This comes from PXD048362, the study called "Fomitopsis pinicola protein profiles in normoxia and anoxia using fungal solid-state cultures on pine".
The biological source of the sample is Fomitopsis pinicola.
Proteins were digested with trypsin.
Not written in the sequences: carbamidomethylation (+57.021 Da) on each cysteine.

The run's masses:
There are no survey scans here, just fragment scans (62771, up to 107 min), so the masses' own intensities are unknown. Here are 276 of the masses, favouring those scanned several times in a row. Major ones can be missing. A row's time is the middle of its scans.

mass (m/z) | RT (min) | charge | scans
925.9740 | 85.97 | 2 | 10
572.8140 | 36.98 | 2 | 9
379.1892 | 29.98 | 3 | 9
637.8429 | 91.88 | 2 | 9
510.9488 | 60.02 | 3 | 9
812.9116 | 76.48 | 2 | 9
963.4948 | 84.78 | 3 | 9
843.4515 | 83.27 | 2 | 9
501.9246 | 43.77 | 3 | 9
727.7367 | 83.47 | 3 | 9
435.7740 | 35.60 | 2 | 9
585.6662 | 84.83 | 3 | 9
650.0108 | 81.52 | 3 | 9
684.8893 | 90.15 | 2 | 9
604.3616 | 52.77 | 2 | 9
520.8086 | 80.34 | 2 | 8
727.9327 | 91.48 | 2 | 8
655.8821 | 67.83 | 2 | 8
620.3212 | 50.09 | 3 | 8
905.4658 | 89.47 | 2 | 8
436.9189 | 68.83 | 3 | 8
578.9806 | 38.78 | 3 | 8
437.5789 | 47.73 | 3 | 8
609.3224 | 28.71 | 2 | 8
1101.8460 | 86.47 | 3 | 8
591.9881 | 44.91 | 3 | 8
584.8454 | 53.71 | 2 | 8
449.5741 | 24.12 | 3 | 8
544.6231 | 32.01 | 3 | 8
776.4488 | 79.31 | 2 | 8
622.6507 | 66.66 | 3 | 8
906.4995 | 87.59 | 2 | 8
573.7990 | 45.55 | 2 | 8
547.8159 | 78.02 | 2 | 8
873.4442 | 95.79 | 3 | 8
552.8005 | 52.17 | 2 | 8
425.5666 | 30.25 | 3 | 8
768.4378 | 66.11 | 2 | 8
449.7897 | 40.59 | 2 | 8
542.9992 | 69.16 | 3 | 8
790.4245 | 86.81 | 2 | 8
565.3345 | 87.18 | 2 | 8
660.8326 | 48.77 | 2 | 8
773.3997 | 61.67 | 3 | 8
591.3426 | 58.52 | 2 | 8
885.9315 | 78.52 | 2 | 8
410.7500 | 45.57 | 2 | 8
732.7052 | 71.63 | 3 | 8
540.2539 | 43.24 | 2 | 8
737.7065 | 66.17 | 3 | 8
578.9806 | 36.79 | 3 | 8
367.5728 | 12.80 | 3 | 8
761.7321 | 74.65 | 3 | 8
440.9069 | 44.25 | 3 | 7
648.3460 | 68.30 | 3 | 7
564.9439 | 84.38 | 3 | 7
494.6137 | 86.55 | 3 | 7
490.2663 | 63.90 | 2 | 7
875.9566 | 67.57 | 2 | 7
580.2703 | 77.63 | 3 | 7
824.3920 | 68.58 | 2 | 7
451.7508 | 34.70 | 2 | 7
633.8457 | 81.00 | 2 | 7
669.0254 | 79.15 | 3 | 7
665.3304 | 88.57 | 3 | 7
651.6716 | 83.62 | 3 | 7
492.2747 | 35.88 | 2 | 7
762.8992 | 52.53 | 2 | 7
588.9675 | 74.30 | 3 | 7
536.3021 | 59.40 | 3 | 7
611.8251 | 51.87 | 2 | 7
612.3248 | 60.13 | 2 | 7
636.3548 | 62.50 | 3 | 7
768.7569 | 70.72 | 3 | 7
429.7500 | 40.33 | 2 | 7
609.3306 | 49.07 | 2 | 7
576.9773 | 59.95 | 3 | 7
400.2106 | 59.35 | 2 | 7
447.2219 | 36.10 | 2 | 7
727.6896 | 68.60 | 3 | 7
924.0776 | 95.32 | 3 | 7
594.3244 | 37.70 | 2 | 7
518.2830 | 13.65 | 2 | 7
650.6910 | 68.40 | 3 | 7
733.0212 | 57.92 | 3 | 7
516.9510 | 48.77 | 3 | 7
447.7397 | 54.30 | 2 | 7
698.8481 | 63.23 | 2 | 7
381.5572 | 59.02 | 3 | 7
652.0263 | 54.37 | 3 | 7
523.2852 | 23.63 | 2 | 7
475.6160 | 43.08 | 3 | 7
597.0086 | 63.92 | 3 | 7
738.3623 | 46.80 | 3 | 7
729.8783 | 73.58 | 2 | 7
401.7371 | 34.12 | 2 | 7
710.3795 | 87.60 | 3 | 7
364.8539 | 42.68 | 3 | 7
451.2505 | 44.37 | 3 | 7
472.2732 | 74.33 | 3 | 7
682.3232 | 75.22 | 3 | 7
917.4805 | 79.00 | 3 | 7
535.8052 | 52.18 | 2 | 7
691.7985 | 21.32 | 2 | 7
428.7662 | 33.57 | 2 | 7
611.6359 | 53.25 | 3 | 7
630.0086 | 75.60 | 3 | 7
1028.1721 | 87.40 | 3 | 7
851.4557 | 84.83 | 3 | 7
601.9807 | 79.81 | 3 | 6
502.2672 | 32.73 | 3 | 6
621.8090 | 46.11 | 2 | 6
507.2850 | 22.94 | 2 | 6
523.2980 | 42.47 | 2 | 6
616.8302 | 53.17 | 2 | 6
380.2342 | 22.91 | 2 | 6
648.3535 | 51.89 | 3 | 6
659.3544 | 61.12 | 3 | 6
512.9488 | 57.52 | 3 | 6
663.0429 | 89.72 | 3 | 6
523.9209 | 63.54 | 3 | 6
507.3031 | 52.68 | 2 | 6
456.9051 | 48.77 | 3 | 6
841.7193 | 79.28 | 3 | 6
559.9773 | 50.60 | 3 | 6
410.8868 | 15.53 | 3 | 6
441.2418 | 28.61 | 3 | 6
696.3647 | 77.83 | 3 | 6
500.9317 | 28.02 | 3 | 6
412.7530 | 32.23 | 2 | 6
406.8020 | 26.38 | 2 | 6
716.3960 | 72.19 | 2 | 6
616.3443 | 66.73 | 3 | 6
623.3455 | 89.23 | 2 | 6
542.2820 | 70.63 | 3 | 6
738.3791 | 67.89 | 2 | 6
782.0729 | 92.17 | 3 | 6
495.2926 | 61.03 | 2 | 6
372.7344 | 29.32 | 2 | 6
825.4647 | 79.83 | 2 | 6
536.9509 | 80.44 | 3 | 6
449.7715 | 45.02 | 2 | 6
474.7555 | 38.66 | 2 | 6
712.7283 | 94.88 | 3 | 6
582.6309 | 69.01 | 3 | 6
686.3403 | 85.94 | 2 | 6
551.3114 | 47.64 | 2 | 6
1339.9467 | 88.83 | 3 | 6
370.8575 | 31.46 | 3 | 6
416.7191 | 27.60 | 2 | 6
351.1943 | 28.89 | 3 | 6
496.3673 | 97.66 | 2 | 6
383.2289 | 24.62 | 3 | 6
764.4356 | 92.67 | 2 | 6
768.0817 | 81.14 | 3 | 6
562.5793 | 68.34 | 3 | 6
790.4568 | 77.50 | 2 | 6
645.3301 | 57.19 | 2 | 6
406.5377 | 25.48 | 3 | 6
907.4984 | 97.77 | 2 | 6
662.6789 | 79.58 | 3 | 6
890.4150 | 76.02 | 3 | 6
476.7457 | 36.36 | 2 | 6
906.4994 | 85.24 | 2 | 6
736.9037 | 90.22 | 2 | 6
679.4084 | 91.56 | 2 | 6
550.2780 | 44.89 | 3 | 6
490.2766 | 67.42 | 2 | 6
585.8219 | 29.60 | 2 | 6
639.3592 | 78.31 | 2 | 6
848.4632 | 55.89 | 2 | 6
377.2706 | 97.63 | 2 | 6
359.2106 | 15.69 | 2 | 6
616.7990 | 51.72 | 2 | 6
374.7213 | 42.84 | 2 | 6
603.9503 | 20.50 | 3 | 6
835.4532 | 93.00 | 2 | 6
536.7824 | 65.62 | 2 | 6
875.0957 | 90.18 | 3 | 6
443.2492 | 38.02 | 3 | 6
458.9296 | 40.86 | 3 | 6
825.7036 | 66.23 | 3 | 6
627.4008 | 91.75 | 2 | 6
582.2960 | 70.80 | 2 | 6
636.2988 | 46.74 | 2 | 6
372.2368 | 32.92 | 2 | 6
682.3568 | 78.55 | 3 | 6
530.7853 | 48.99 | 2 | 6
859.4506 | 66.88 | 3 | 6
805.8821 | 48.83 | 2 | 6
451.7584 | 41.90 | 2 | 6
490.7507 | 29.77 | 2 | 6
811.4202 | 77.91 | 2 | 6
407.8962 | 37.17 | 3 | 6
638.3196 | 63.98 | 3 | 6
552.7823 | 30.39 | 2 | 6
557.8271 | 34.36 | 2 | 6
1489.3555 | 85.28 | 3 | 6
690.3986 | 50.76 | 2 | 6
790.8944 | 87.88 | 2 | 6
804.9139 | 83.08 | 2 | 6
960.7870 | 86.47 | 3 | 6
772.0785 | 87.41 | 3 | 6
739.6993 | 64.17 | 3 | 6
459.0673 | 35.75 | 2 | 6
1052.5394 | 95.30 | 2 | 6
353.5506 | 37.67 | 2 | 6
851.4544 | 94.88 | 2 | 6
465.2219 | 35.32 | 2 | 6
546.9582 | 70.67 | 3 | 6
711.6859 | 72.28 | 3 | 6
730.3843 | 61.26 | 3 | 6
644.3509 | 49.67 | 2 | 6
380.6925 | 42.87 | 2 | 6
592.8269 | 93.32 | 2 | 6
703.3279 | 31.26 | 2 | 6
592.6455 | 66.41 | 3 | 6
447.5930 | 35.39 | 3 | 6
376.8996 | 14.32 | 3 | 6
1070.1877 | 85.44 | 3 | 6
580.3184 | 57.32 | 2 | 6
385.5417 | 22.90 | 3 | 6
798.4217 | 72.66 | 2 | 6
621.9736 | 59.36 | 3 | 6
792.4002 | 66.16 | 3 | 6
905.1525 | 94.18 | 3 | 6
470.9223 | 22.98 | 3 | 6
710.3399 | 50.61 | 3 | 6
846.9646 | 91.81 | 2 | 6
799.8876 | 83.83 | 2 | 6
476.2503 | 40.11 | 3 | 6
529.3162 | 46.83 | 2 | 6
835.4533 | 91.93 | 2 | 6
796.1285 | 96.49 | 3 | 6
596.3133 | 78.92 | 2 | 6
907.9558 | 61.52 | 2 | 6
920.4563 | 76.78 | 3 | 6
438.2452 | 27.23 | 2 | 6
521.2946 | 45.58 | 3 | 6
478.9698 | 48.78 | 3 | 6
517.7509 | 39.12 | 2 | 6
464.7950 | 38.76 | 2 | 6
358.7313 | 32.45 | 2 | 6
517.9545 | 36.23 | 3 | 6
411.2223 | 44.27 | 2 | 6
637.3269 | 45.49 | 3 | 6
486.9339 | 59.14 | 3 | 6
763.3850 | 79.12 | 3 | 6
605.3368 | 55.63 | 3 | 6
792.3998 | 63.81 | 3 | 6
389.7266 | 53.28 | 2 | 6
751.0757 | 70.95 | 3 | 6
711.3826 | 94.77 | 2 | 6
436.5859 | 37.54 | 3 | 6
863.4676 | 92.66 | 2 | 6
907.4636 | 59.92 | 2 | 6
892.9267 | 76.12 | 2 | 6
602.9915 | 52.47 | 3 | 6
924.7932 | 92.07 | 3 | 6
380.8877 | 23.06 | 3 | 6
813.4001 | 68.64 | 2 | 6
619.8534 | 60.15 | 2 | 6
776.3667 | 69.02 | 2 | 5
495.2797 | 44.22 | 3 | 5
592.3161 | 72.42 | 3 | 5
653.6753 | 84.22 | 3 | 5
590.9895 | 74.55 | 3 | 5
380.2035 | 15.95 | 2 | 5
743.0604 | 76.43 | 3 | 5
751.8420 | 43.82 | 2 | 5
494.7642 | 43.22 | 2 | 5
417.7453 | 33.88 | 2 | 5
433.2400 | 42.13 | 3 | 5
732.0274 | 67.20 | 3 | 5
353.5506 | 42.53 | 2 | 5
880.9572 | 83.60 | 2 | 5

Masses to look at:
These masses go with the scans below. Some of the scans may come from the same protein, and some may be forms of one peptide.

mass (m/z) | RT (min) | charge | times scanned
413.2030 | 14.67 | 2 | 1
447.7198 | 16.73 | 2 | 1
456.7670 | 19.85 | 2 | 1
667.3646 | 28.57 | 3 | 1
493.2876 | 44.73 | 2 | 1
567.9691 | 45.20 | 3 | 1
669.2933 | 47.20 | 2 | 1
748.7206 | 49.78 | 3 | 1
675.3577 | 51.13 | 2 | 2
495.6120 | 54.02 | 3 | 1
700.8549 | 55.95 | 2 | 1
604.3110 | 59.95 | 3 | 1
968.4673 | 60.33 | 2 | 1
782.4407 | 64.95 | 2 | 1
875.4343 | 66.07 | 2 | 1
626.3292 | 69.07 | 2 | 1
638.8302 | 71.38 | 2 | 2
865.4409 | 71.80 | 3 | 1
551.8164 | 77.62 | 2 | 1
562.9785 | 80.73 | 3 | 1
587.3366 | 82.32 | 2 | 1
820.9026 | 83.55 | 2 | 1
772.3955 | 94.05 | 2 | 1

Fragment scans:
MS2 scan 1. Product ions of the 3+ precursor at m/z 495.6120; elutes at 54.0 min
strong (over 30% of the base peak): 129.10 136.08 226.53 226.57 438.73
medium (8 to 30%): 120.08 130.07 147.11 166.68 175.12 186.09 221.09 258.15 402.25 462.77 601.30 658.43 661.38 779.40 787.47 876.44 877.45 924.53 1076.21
Call: YGQVIHEASVLLR
Reliability: almost certain, 99%
Protein: ARM repeat-containing protein (FOMPIDRAFT_148769, S8FBW6, Fomitopsis schrenkii)
What each peak is: 175.12 y1, 658.43 y6, 787.47 y7, 924.53 y8, 462.77 y8++, 661.38 y12++, 221.09 b2, 258.15 ASV internal, 136.08 Y immonium

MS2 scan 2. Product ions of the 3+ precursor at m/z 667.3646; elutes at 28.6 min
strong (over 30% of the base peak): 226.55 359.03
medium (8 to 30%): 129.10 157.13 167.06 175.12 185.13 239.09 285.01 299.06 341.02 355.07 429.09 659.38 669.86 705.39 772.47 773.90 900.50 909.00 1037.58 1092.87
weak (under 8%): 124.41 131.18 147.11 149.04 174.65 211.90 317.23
Call: ALQAAHAAQTHQLTQALAR
Reliability: highly likely, 90%
Protein: Uncharacterized protein (FOMPIDRAFT_148537, S8DWI0, Fomitopsis schrenkii)
What each peak is: 175.12 y1, 659.38 y6, 772.47 y7, 1037.58 y9, 185.13 b2, 157.13 a2

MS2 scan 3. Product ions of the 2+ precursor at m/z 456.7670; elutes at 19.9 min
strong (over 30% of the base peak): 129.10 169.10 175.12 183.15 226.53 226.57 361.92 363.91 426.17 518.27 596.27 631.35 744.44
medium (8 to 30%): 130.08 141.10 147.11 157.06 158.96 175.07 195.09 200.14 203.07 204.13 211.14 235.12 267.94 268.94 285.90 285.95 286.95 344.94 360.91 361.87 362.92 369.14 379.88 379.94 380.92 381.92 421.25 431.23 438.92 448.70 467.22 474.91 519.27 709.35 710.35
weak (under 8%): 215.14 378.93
Call: APILSQQR
Reliability: almost certain, 99%
Protein: Uncharacterized protein (FOMPIDRAFT_148537, S8DWI0, Fomitopsis schrenkii)
What each peak is: 175.12 y1, 431.23 y3, 518.27 y4, 631.35 y5, 744.44 y6, 421.25 y7++, 169.10 b2, 141.10 a2

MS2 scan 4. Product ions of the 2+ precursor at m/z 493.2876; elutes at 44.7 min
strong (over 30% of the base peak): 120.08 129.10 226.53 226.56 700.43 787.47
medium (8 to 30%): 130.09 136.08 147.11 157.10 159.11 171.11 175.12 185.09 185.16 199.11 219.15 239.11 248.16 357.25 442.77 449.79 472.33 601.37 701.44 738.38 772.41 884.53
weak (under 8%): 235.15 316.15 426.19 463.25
Call: TPQKSSPIK
Reliability: more likely than not, 75%
Runners-up: something else - less likely, 25%
Protein: Protein kinase domain-containing protein (FOMPIDRAFT_1044777, S8G5C9, Fomitopsis schrenkii), if the peptide is right
What each peak is: 147.11 y1, 357.25 y3, 787.47 y7, 884.53 y8, 442.77 y8++, 199.11 b2, 129.10 y1-H2O, 130.09 y1-NH3, 171.11 a2

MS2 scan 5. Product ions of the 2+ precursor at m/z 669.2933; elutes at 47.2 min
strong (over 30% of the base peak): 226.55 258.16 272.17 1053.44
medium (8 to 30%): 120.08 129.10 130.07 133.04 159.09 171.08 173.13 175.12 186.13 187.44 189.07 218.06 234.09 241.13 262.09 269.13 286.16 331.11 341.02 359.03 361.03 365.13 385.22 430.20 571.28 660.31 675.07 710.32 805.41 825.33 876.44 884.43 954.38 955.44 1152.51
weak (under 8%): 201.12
Call: CGFSLSDPSDPR
Reliability: highly likely, 90%
Protein: ARM repeat-containing protein (FOMPIDRAFT_148769, S8FBW6, Fomitopsis schrenkii)
What each peak is: 175.12 y1, 272.17 y2, 571.28 y5, 218.06 b2, 365.13 b3, 955.44 y9-H2O, 133.04 a1, 120.08 F immonium

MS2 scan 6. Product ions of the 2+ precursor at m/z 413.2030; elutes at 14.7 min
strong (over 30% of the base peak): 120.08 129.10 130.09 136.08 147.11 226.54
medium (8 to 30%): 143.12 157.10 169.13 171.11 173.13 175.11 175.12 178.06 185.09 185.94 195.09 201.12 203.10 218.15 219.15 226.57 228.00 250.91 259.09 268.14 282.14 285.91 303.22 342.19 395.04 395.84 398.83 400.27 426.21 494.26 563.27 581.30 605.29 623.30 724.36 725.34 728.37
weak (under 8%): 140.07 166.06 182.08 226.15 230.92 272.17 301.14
Call: TTEEFAK
Reliability: almost certain, 99%
Protein: Uncharacterized protein (FOMPIDRAFT_148537, S8DWI0, Fomitopsis schrenkii)
What each peak is: 147.11 y1, 218.15 y2, 494.26 y4, 623.30 y5, 724.36 y6, 203.10 b2, 129.10 y1-H2O, 130.09 y1-NH3, 201.12 y2-NH3, 605.29 y5-H2O, 185.09 b2-H2O, 175.11 a2, 120.08 F immonium

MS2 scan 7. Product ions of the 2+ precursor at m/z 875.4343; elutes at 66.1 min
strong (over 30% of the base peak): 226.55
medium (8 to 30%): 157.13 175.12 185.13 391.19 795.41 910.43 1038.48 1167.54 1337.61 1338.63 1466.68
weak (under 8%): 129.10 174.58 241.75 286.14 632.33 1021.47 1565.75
Call: AIVEGIEQDYAGISER
Reliability: almost certain, 99%
Protein: Uncharacterized protein (FOMPIDRAFT_148537, S8DWI0, Fomitopsis schrenkii)
What each peak is: 175.12 y1, 391.19 y3, 632.33 y6, 795.41 y7, 910.43 y8, 1038.48 y9, 1167.54 y10, 1337.61 y12, 1466.68 y13, 1565.75 y14, 185.13 b2, 1021.47 y9-NH3, 157.13 a2, 286.14 VEG internal

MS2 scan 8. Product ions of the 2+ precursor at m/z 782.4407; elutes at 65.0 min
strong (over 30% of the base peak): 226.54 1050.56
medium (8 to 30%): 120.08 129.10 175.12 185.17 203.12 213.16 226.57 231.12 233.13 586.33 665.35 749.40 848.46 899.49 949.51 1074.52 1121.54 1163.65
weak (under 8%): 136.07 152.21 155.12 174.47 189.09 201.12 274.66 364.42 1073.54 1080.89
Call: VLSTLTTVYPINSR
Reliability: almost certain, 99%
Protein: ARM repeat-containing protein (FOMPIDRAFT_148769, S8FBW6, Fomitopsis schrenkii)
What each peak is: 175.12 y1, 586.33 y5, 749.40 y6, 848.46 y7, 949.51 y8, 1050.56 y9, 1163.65 y10, 213.16 b2, 185.17 a2, 136.07 Y immonium

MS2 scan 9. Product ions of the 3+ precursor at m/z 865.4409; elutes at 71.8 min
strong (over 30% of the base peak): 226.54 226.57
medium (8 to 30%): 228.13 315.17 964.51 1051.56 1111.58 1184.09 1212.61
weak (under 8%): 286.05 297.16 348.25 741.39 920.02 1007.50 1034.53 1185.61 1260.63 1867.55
Call: VQSLQGQLAEQEATFSSEASSLKR
Reliability: highly likely, 90%
Protein: Uncharacterized protein (FOMPIDRAFT_148537, S8DWI0, Fomitopsis schrenkii)
What each peak is: 964.51 y9, 1111.58 y10, 1212.61 y11, 1184.09 y22++, 228.13 b2, 315.17 b3, 741.39 b7, 297.16 b3-H2O

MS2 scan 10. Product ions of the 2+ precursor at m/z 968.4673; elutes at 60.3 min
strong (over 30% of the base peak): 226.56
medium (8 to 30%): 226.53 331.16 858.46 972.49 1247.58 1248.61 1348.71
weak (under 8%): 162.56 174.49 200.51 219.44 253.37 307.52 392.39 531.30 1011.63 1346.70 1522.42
Call: TASAMQVSSTNPMVGLEGR
Reliability: about even, 60%
Runners-up: something else - about even, 40%
Protein: DUF1688-domain-containing protein (FOMPIDRAFT_1121350, S8FHM0, Fomitopsis schrenkii), if the peptide is right
What each peak is: 531.30 y5, 858.46 y8, 972.49 y9, 331.16 b4

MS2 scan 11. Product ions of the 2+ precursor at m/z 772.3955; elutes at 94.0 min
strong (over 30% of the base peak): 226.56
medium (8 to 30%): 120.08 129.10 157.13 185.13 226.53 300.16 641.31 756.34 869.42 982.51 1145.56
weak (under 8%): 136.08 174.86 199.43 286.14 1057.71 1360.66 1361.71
Call: AIDVYLLDYAMTR
Reliability: almost certain, 99%
Protein: ARM repeat-containing protein (FOMPIDRAFT_148769, S8FBW6, Fomitopsis schrenkii)
What each peak is: 641.31 y5, 756.34 y6, 869.42 y7, 982.51 y8, 1145.56 y9, 185.13 b2, 300.16 b3, 157.13 a2, 136.08 Y immonium

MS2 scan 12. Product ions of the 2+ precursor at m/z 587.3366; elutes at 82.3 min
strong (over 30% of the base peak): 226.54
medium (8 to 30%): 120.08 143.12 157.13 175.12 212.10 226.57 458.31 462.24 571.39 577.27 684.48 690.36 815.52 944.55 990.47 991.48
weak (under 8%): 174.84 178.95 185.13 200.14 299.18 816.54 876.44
Call: AGTEMLIGLLR
Reliability: almost certain, 99%
Protein: ARM repeat-containing protein (FOMPIDRAFT_148769, S8FBW6, Fomitopsis schrenkii)
What each peak is: 175.12 y1, 458.31 y4, 571.39 y5, 684.48 y6, 815.52 y7, 944.55 y8, 212.10 b3-H2O

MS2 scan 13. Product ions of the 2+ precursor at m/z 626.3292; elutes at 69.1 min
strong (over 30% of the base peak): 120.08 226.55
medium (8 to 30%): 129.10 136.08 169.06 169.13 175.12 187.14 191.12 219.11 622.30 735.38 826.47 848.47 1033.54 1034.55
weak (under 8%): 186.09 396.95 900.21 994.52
Call: AFGQLISCLSR
Reliability: almost certain, 99%
Protein: ARM repeat-containing protein (FOMPIDRAFT_148769, S8FBW6, Fomitopsis schrenkii)
What each peak is: 175.12 y1, 622.30 y5, 735.38 y6, 848.47 y7, 1033.54 y9, 219.11 b2, 191.12 a2, 186.09 GQ internal, 120.08 F immonium, 1034.55 y9 iso1

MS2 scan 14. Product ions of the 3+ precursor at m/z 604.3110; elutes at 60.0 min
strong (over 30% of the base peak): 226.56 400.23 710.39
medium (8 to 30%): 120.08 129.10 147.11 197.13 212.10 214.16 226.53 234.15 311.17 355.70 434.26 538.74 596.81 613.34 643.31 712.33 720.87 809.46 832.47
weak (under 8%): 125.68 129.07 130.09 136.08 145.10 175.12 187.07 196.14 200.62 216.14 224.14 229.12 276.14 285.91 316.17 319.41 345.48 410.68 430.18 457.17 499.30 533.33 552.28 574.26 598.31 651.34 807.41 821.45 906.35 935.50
Call: QLEGGEDHLDAIVSLSK
Reliability: highly likely, 90%
Protein: ARM repeat-containing protein (FOMPIDRAFT_148769, S8FBW6, Fomitopsis schrenkii)
What each peak is: 147.11 y1, 234.15 y2, 434.26 y4, 533.33 y5, 832.47 y8, 720.87 y14++, 129.10 y1-H2O, 130.09 y1-NH3, 216.14 y2-H2O, 224.14 b2-H2O, 538.74 b10-H2O++, 574.26 b11-H2O++, 214.16 a2, 598.31 parent-H2O+++

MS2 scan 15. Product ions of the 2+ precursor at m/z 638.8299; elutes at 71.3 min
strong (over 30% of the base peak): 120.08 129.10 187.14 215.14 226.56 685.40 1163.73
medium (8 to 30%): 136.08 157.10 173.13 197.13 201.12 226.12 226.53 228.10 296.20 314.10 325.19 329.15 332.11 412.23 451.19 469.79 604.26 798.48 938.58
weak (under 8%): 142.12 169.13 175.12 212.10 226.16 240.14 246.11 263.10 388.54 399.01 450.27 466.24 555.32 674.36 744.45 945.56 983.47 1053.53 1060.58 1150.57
Call: ESDFLPNLVSR
Reliability: almost certain, 99%
Protein: ARM repeat-containing protein (FOMPIDRAFT_148769, S8FBW6, Fomitopsis schrenkii)
What each peak is: 175.12 y1, 685.40 y6, 798.48 y7, 945.56 y8, 1060.58 y9, 332.11 b3, 314.10 b3-H2O, 325.19 LPN internal, 120.08 F immonium

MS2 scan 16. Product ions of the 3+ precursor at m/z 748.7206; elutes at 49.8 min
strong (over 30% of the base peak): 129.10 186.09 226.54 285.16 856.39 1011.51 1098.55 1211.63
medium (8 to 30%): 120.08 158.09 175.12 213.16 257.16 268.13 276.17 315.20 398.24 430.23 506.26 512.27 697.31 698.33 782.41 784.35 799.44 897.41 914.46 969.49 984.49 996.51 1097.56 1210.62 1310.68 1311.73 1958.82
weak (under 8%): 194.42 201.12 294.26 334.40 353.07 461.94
Call: FKVDSLSQQLQLSQEHAER with an M+1 precursor
Reliability: highly likely, 90%
Protein: Uncharacterized protein (FOMPIDRAFT_148537, S8DWI0, Fomitopsis schrenkii)
What each peak is: 175.12 y1, 512.27 y4, 856.39 y7, 969.49 y8, 1210.62 y10, 984.49 y17++, 276.17 b2, 158.09 y1-NH3, 120.08 F immonium, 1211.63 y10 iso1

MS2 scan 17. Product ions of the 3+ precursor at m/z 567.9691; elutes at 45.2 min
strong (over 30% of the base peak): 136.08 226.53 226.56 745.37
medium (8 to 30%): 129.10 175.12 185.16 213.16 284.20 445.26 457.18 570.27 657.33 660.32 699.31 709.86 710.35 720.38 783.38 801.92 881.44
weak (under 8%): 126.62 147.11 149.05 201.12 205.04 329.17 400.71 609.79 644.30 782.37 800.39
Call: VLAVYENLPEEGGRR
Reliability: almost certain, 99%
Protein: ARM repeat-containing protein (FOMPIDRAFT_148769, S8FBW6, Fomitopsis schrenkii)
What each peak is: 175.12 y1, 445.26 y4, 800.39 y7, 400.71 y7++, 660.32 y11++, 709.86 y12++, 745.37 y13++, 801.92 y14++, 213.16 b2, 284.20 b3, 782.37 y7-H2O, 783.38 y7-NH3, 570.27 y10-NH3++, 185.16 a2, 136.08 Y immonium

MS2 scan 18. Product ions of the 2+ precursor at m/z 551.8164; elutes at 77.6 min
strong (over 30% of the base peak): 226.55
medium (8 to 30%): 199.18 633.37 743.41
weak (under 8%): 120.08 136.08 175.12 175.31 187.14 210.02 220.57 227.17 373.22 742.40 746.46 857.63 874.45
Call: GDLALFLPTR
Reliability: highly likely, 90%
Protein: Autophagy-related protein 11 (DAEQUDRAFT_731604, A0A165M7K2, Daedalea quercina)
What each peak is: 175.12 y1, 373.22 y3, 633.37 y5, 746.46 y6, 120.08 F immonium

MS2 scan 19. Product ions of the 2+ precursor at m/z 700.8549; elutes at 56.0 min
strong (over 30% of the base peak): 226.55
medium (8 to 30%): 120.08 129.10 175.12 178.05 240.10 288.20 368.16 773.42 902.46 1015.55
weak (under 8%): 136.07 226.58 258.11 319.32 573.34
Call: EQQLEAEVADLR
Reliability: almost certain, 99%
Protein: Uncharacterized protein (FOMPIDRAFT_148537, S8DWI0, Fomitopsis schrenkii)
What each peak is: 175.12 y1, 288.20 y2, 573.34 y5, 773.42 y7, 902.46 y8, 1015.55 y9, 258.11 b2, 240.10 b2-H2O, 368.16 b3-H2O

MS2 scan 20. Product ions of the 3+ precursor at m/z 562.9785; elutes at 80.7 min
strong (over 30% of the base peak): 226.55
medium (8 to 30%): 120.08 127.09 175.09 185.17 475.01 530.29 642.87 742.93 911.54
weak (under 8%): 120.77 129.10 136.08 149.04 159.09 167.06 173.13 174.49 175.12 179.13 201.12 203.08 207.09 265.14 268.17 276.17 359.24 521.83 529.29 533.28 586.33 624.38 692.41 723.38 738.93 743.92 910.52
Call: AMTVIELDRIADAIR
Reliability: highly likely, 90%
Protein: DUF1688-domain-containing protein (FOMPIDRAFT_1121350, S8FHM0, Fomitopsis schrenkii)
What each peak is: 175.12 y1, 359.24 y3, 586.33 y10++, 642.87 y11++, 692.41 y12++, 742.93 y13++, 203.08 b2, 175.09 a2

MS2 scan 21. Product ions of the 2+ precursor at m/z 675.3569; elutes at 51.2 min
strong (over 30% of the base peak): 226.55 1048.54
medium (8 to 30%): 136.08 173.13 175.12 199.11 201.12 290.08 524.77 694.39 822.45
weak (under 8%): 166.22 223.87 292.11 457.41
Call: SLTPEQTAAYLR
Reliability: highly likely, 90%
Protein: DUF1688-domain-containing protein (FOMPIDRAFT_1121350, S8FHM0, Fomitopsis schrenkii)
What each peak is: 175.12 y1, 694.39 y6, 822.45 y7, 1048.54 y9, 524.77 y9++, 201.12 b2, 173.13 a2, 199.11 TP internal, 136.08 Y immonium

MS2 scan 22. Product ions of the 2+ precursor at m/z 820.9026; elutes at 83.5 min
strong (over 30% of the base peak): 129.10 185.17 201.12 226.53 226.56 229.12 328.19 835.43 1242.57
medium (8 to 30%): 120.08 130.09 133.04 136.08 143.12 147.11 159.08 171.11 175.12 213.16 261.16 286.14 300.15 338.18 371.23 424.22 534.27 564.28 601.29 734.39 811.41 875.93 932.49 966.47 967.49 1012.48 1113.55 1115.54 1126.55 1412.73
Call: VEGIEFMTGLPEYR
Reliability: almost certain, 99%
Protein: DUF1688-domain-containing protein (FOMPIDRAFT_1121350, S8FHM0, Fomitopsis schrenkii)
What each peak is: 175.12 y1, 338.18 y2, 564.28 y4, 734.39 y6, 835.43 y7, 966.47 y8, 1113.55 y9, 1242.57 y10, 229.12 b2, 286.14 b3, 201.12 a2, 120.08 F immonium, 136.08 Y immonium

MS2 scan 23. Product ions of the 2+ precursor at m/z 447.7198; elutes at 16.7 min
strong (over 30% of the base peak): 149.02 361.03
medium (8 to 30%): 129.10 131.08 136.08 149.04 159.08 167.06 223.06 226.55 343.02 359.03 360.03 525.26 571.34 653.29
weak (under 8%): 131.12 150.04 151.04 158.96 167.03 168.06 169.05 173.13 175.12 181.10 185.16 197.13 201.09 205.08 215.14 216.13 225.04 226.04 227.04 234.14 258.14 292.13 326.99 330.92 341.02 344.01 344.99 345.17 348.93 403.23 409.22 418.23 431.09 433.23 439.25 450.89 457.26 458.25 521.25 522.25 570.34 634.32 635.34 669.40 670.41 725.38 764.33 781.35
Call: LQEDYAR
Reliability: highly likely, 90%
Protein: Uncharacterized protein (FOMPIDRAFT_148537, S8DWI0, Fomitopsis schrenkii)
What each peak is: 175.12 y1, 409.22 y3, 653.29 y5, 781.35 y6, 764.33 y6-NH3, 136.08 Y immonium

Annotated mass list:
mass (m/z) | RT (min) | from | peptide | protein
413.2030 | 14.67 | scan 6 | TTEEFAK | Uncharacterized protein (S8DWI0)
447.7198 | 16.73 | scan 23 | LQEDYAR | Uncharacterized protein (S8DWI0)
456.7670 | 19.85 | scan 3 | APILSQQR | Uncharacterized protein (S8DWI0)
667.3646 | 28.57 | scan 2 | ALQAAHAAQTHQLTQALAR | Uncharacterized protein (S8DWI0)
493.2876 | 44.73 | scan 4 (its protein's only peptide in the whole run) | TPQKSSPIK (uncertain) | Protein kinase domain-containing protein (S8G5C9), if the peptide is right (rests on one peptide)
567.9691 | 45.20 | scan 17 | VLAVYENLPEEGGRR | ARM repeat-containing protein (S8FBW6)
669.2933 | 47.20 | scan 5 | CGFSLSDPSDPR | ARM repeat-containing protein (S8FBW6)
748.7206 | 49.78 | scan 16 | FKVDSLSQQLQLSQEHAER with an M+1 precursor | Uncharacterized protein (S8DWI0)
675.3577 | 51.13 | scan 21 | SLTPEQTAAYLR | DUF1688-domain-containing protein (S8FHM0)
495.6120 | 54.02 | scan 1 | YGQVIHEASVLLR | ARM repeat-containing protein (S8FBW6)
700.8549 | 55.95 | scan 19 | EQQLEAEVADLR | Uncharacterized protein (S8DWI0)
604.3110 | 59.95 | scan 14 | QLEGGEDHLDAIVSLSK | ARM repeat-containing protein (S8FBW6)
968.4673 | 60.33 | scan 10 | TASAMQVSSTNPMVGLEGR (uncertain) | DUF1688-domain-containing protein (S8FHM0), if the peptide is right
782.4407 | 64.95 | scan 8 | VLSTLTTVYPINSR | ARM repeat-containing protein (S8FBW6)
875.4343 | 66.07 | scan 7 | AIVEGIEQDYAGISER | Uncharacterized protein (S8DWI0)
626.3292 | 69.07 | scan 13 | AFGQLISCLSR | ARM repeat-containing protein (S8FBW6)
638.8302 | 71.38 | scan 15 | ESDFLPNLVSR | ARM repeat-containing protein (S8FBW6)
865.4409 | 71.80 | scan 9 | VQSLQGQLAEQEATFSSEASSLKR | Uncharacterized protein (S8DWI0)
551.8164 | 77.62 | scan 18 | GDLALFLPTR | Autophagy-related protein 11 (A0A165M7K2)
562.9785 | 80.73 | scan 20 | AMTVIELDRIADAIR | DUF1688-domain-containing protein (S8FHM0)
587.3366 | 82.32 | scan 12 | AGTEMLIGLLR | ARM repeat-containing protein (S8FBW6)
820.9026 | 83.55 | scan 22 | VEGIEFMTGLPEYR | DUF1688-domain-containing protein (S8FHM0)
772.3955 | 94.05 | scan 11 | AIDVYLLDYAMTR | ARM repeat-containing protein (S8FBW6)

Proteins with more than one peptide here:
- Scans 1, 5, 8, 11, 12, 13, 14, 15 and 17: 9 peptides of ARM repeat-containing protein (FOMPIDRAFT_148769, S8FBW6, Fomitopsis schrenkii). These scans cover residues 630-644, 697-707, 803-816, 941-952, 963-1005, 1400-1410 and 1465-1475 of its 1935 residues.
- Scans 2, 3, 6, 7, 9, 16, 19 and 23: 8 peptides of Uncharacterized protein (FOMPIDRAFT_148537, S8DWI0, Fomitopsis schrenkii). These scans cover residues 233-251, 297-339, 353-368, 478-484, 507-514, 952-958 and 1016-1027 of its 1983 residues.
- Scans 20, 21 and 22: 3 peptides of DUF1688-domain-containing protein (FOMPIDRAFT_1121350, S8FHM0, Fomitopsis schrenkii). These scans cover residues 6-17, 317-330 and 375-389 of its 438 residues. Scan 10 may belong here too.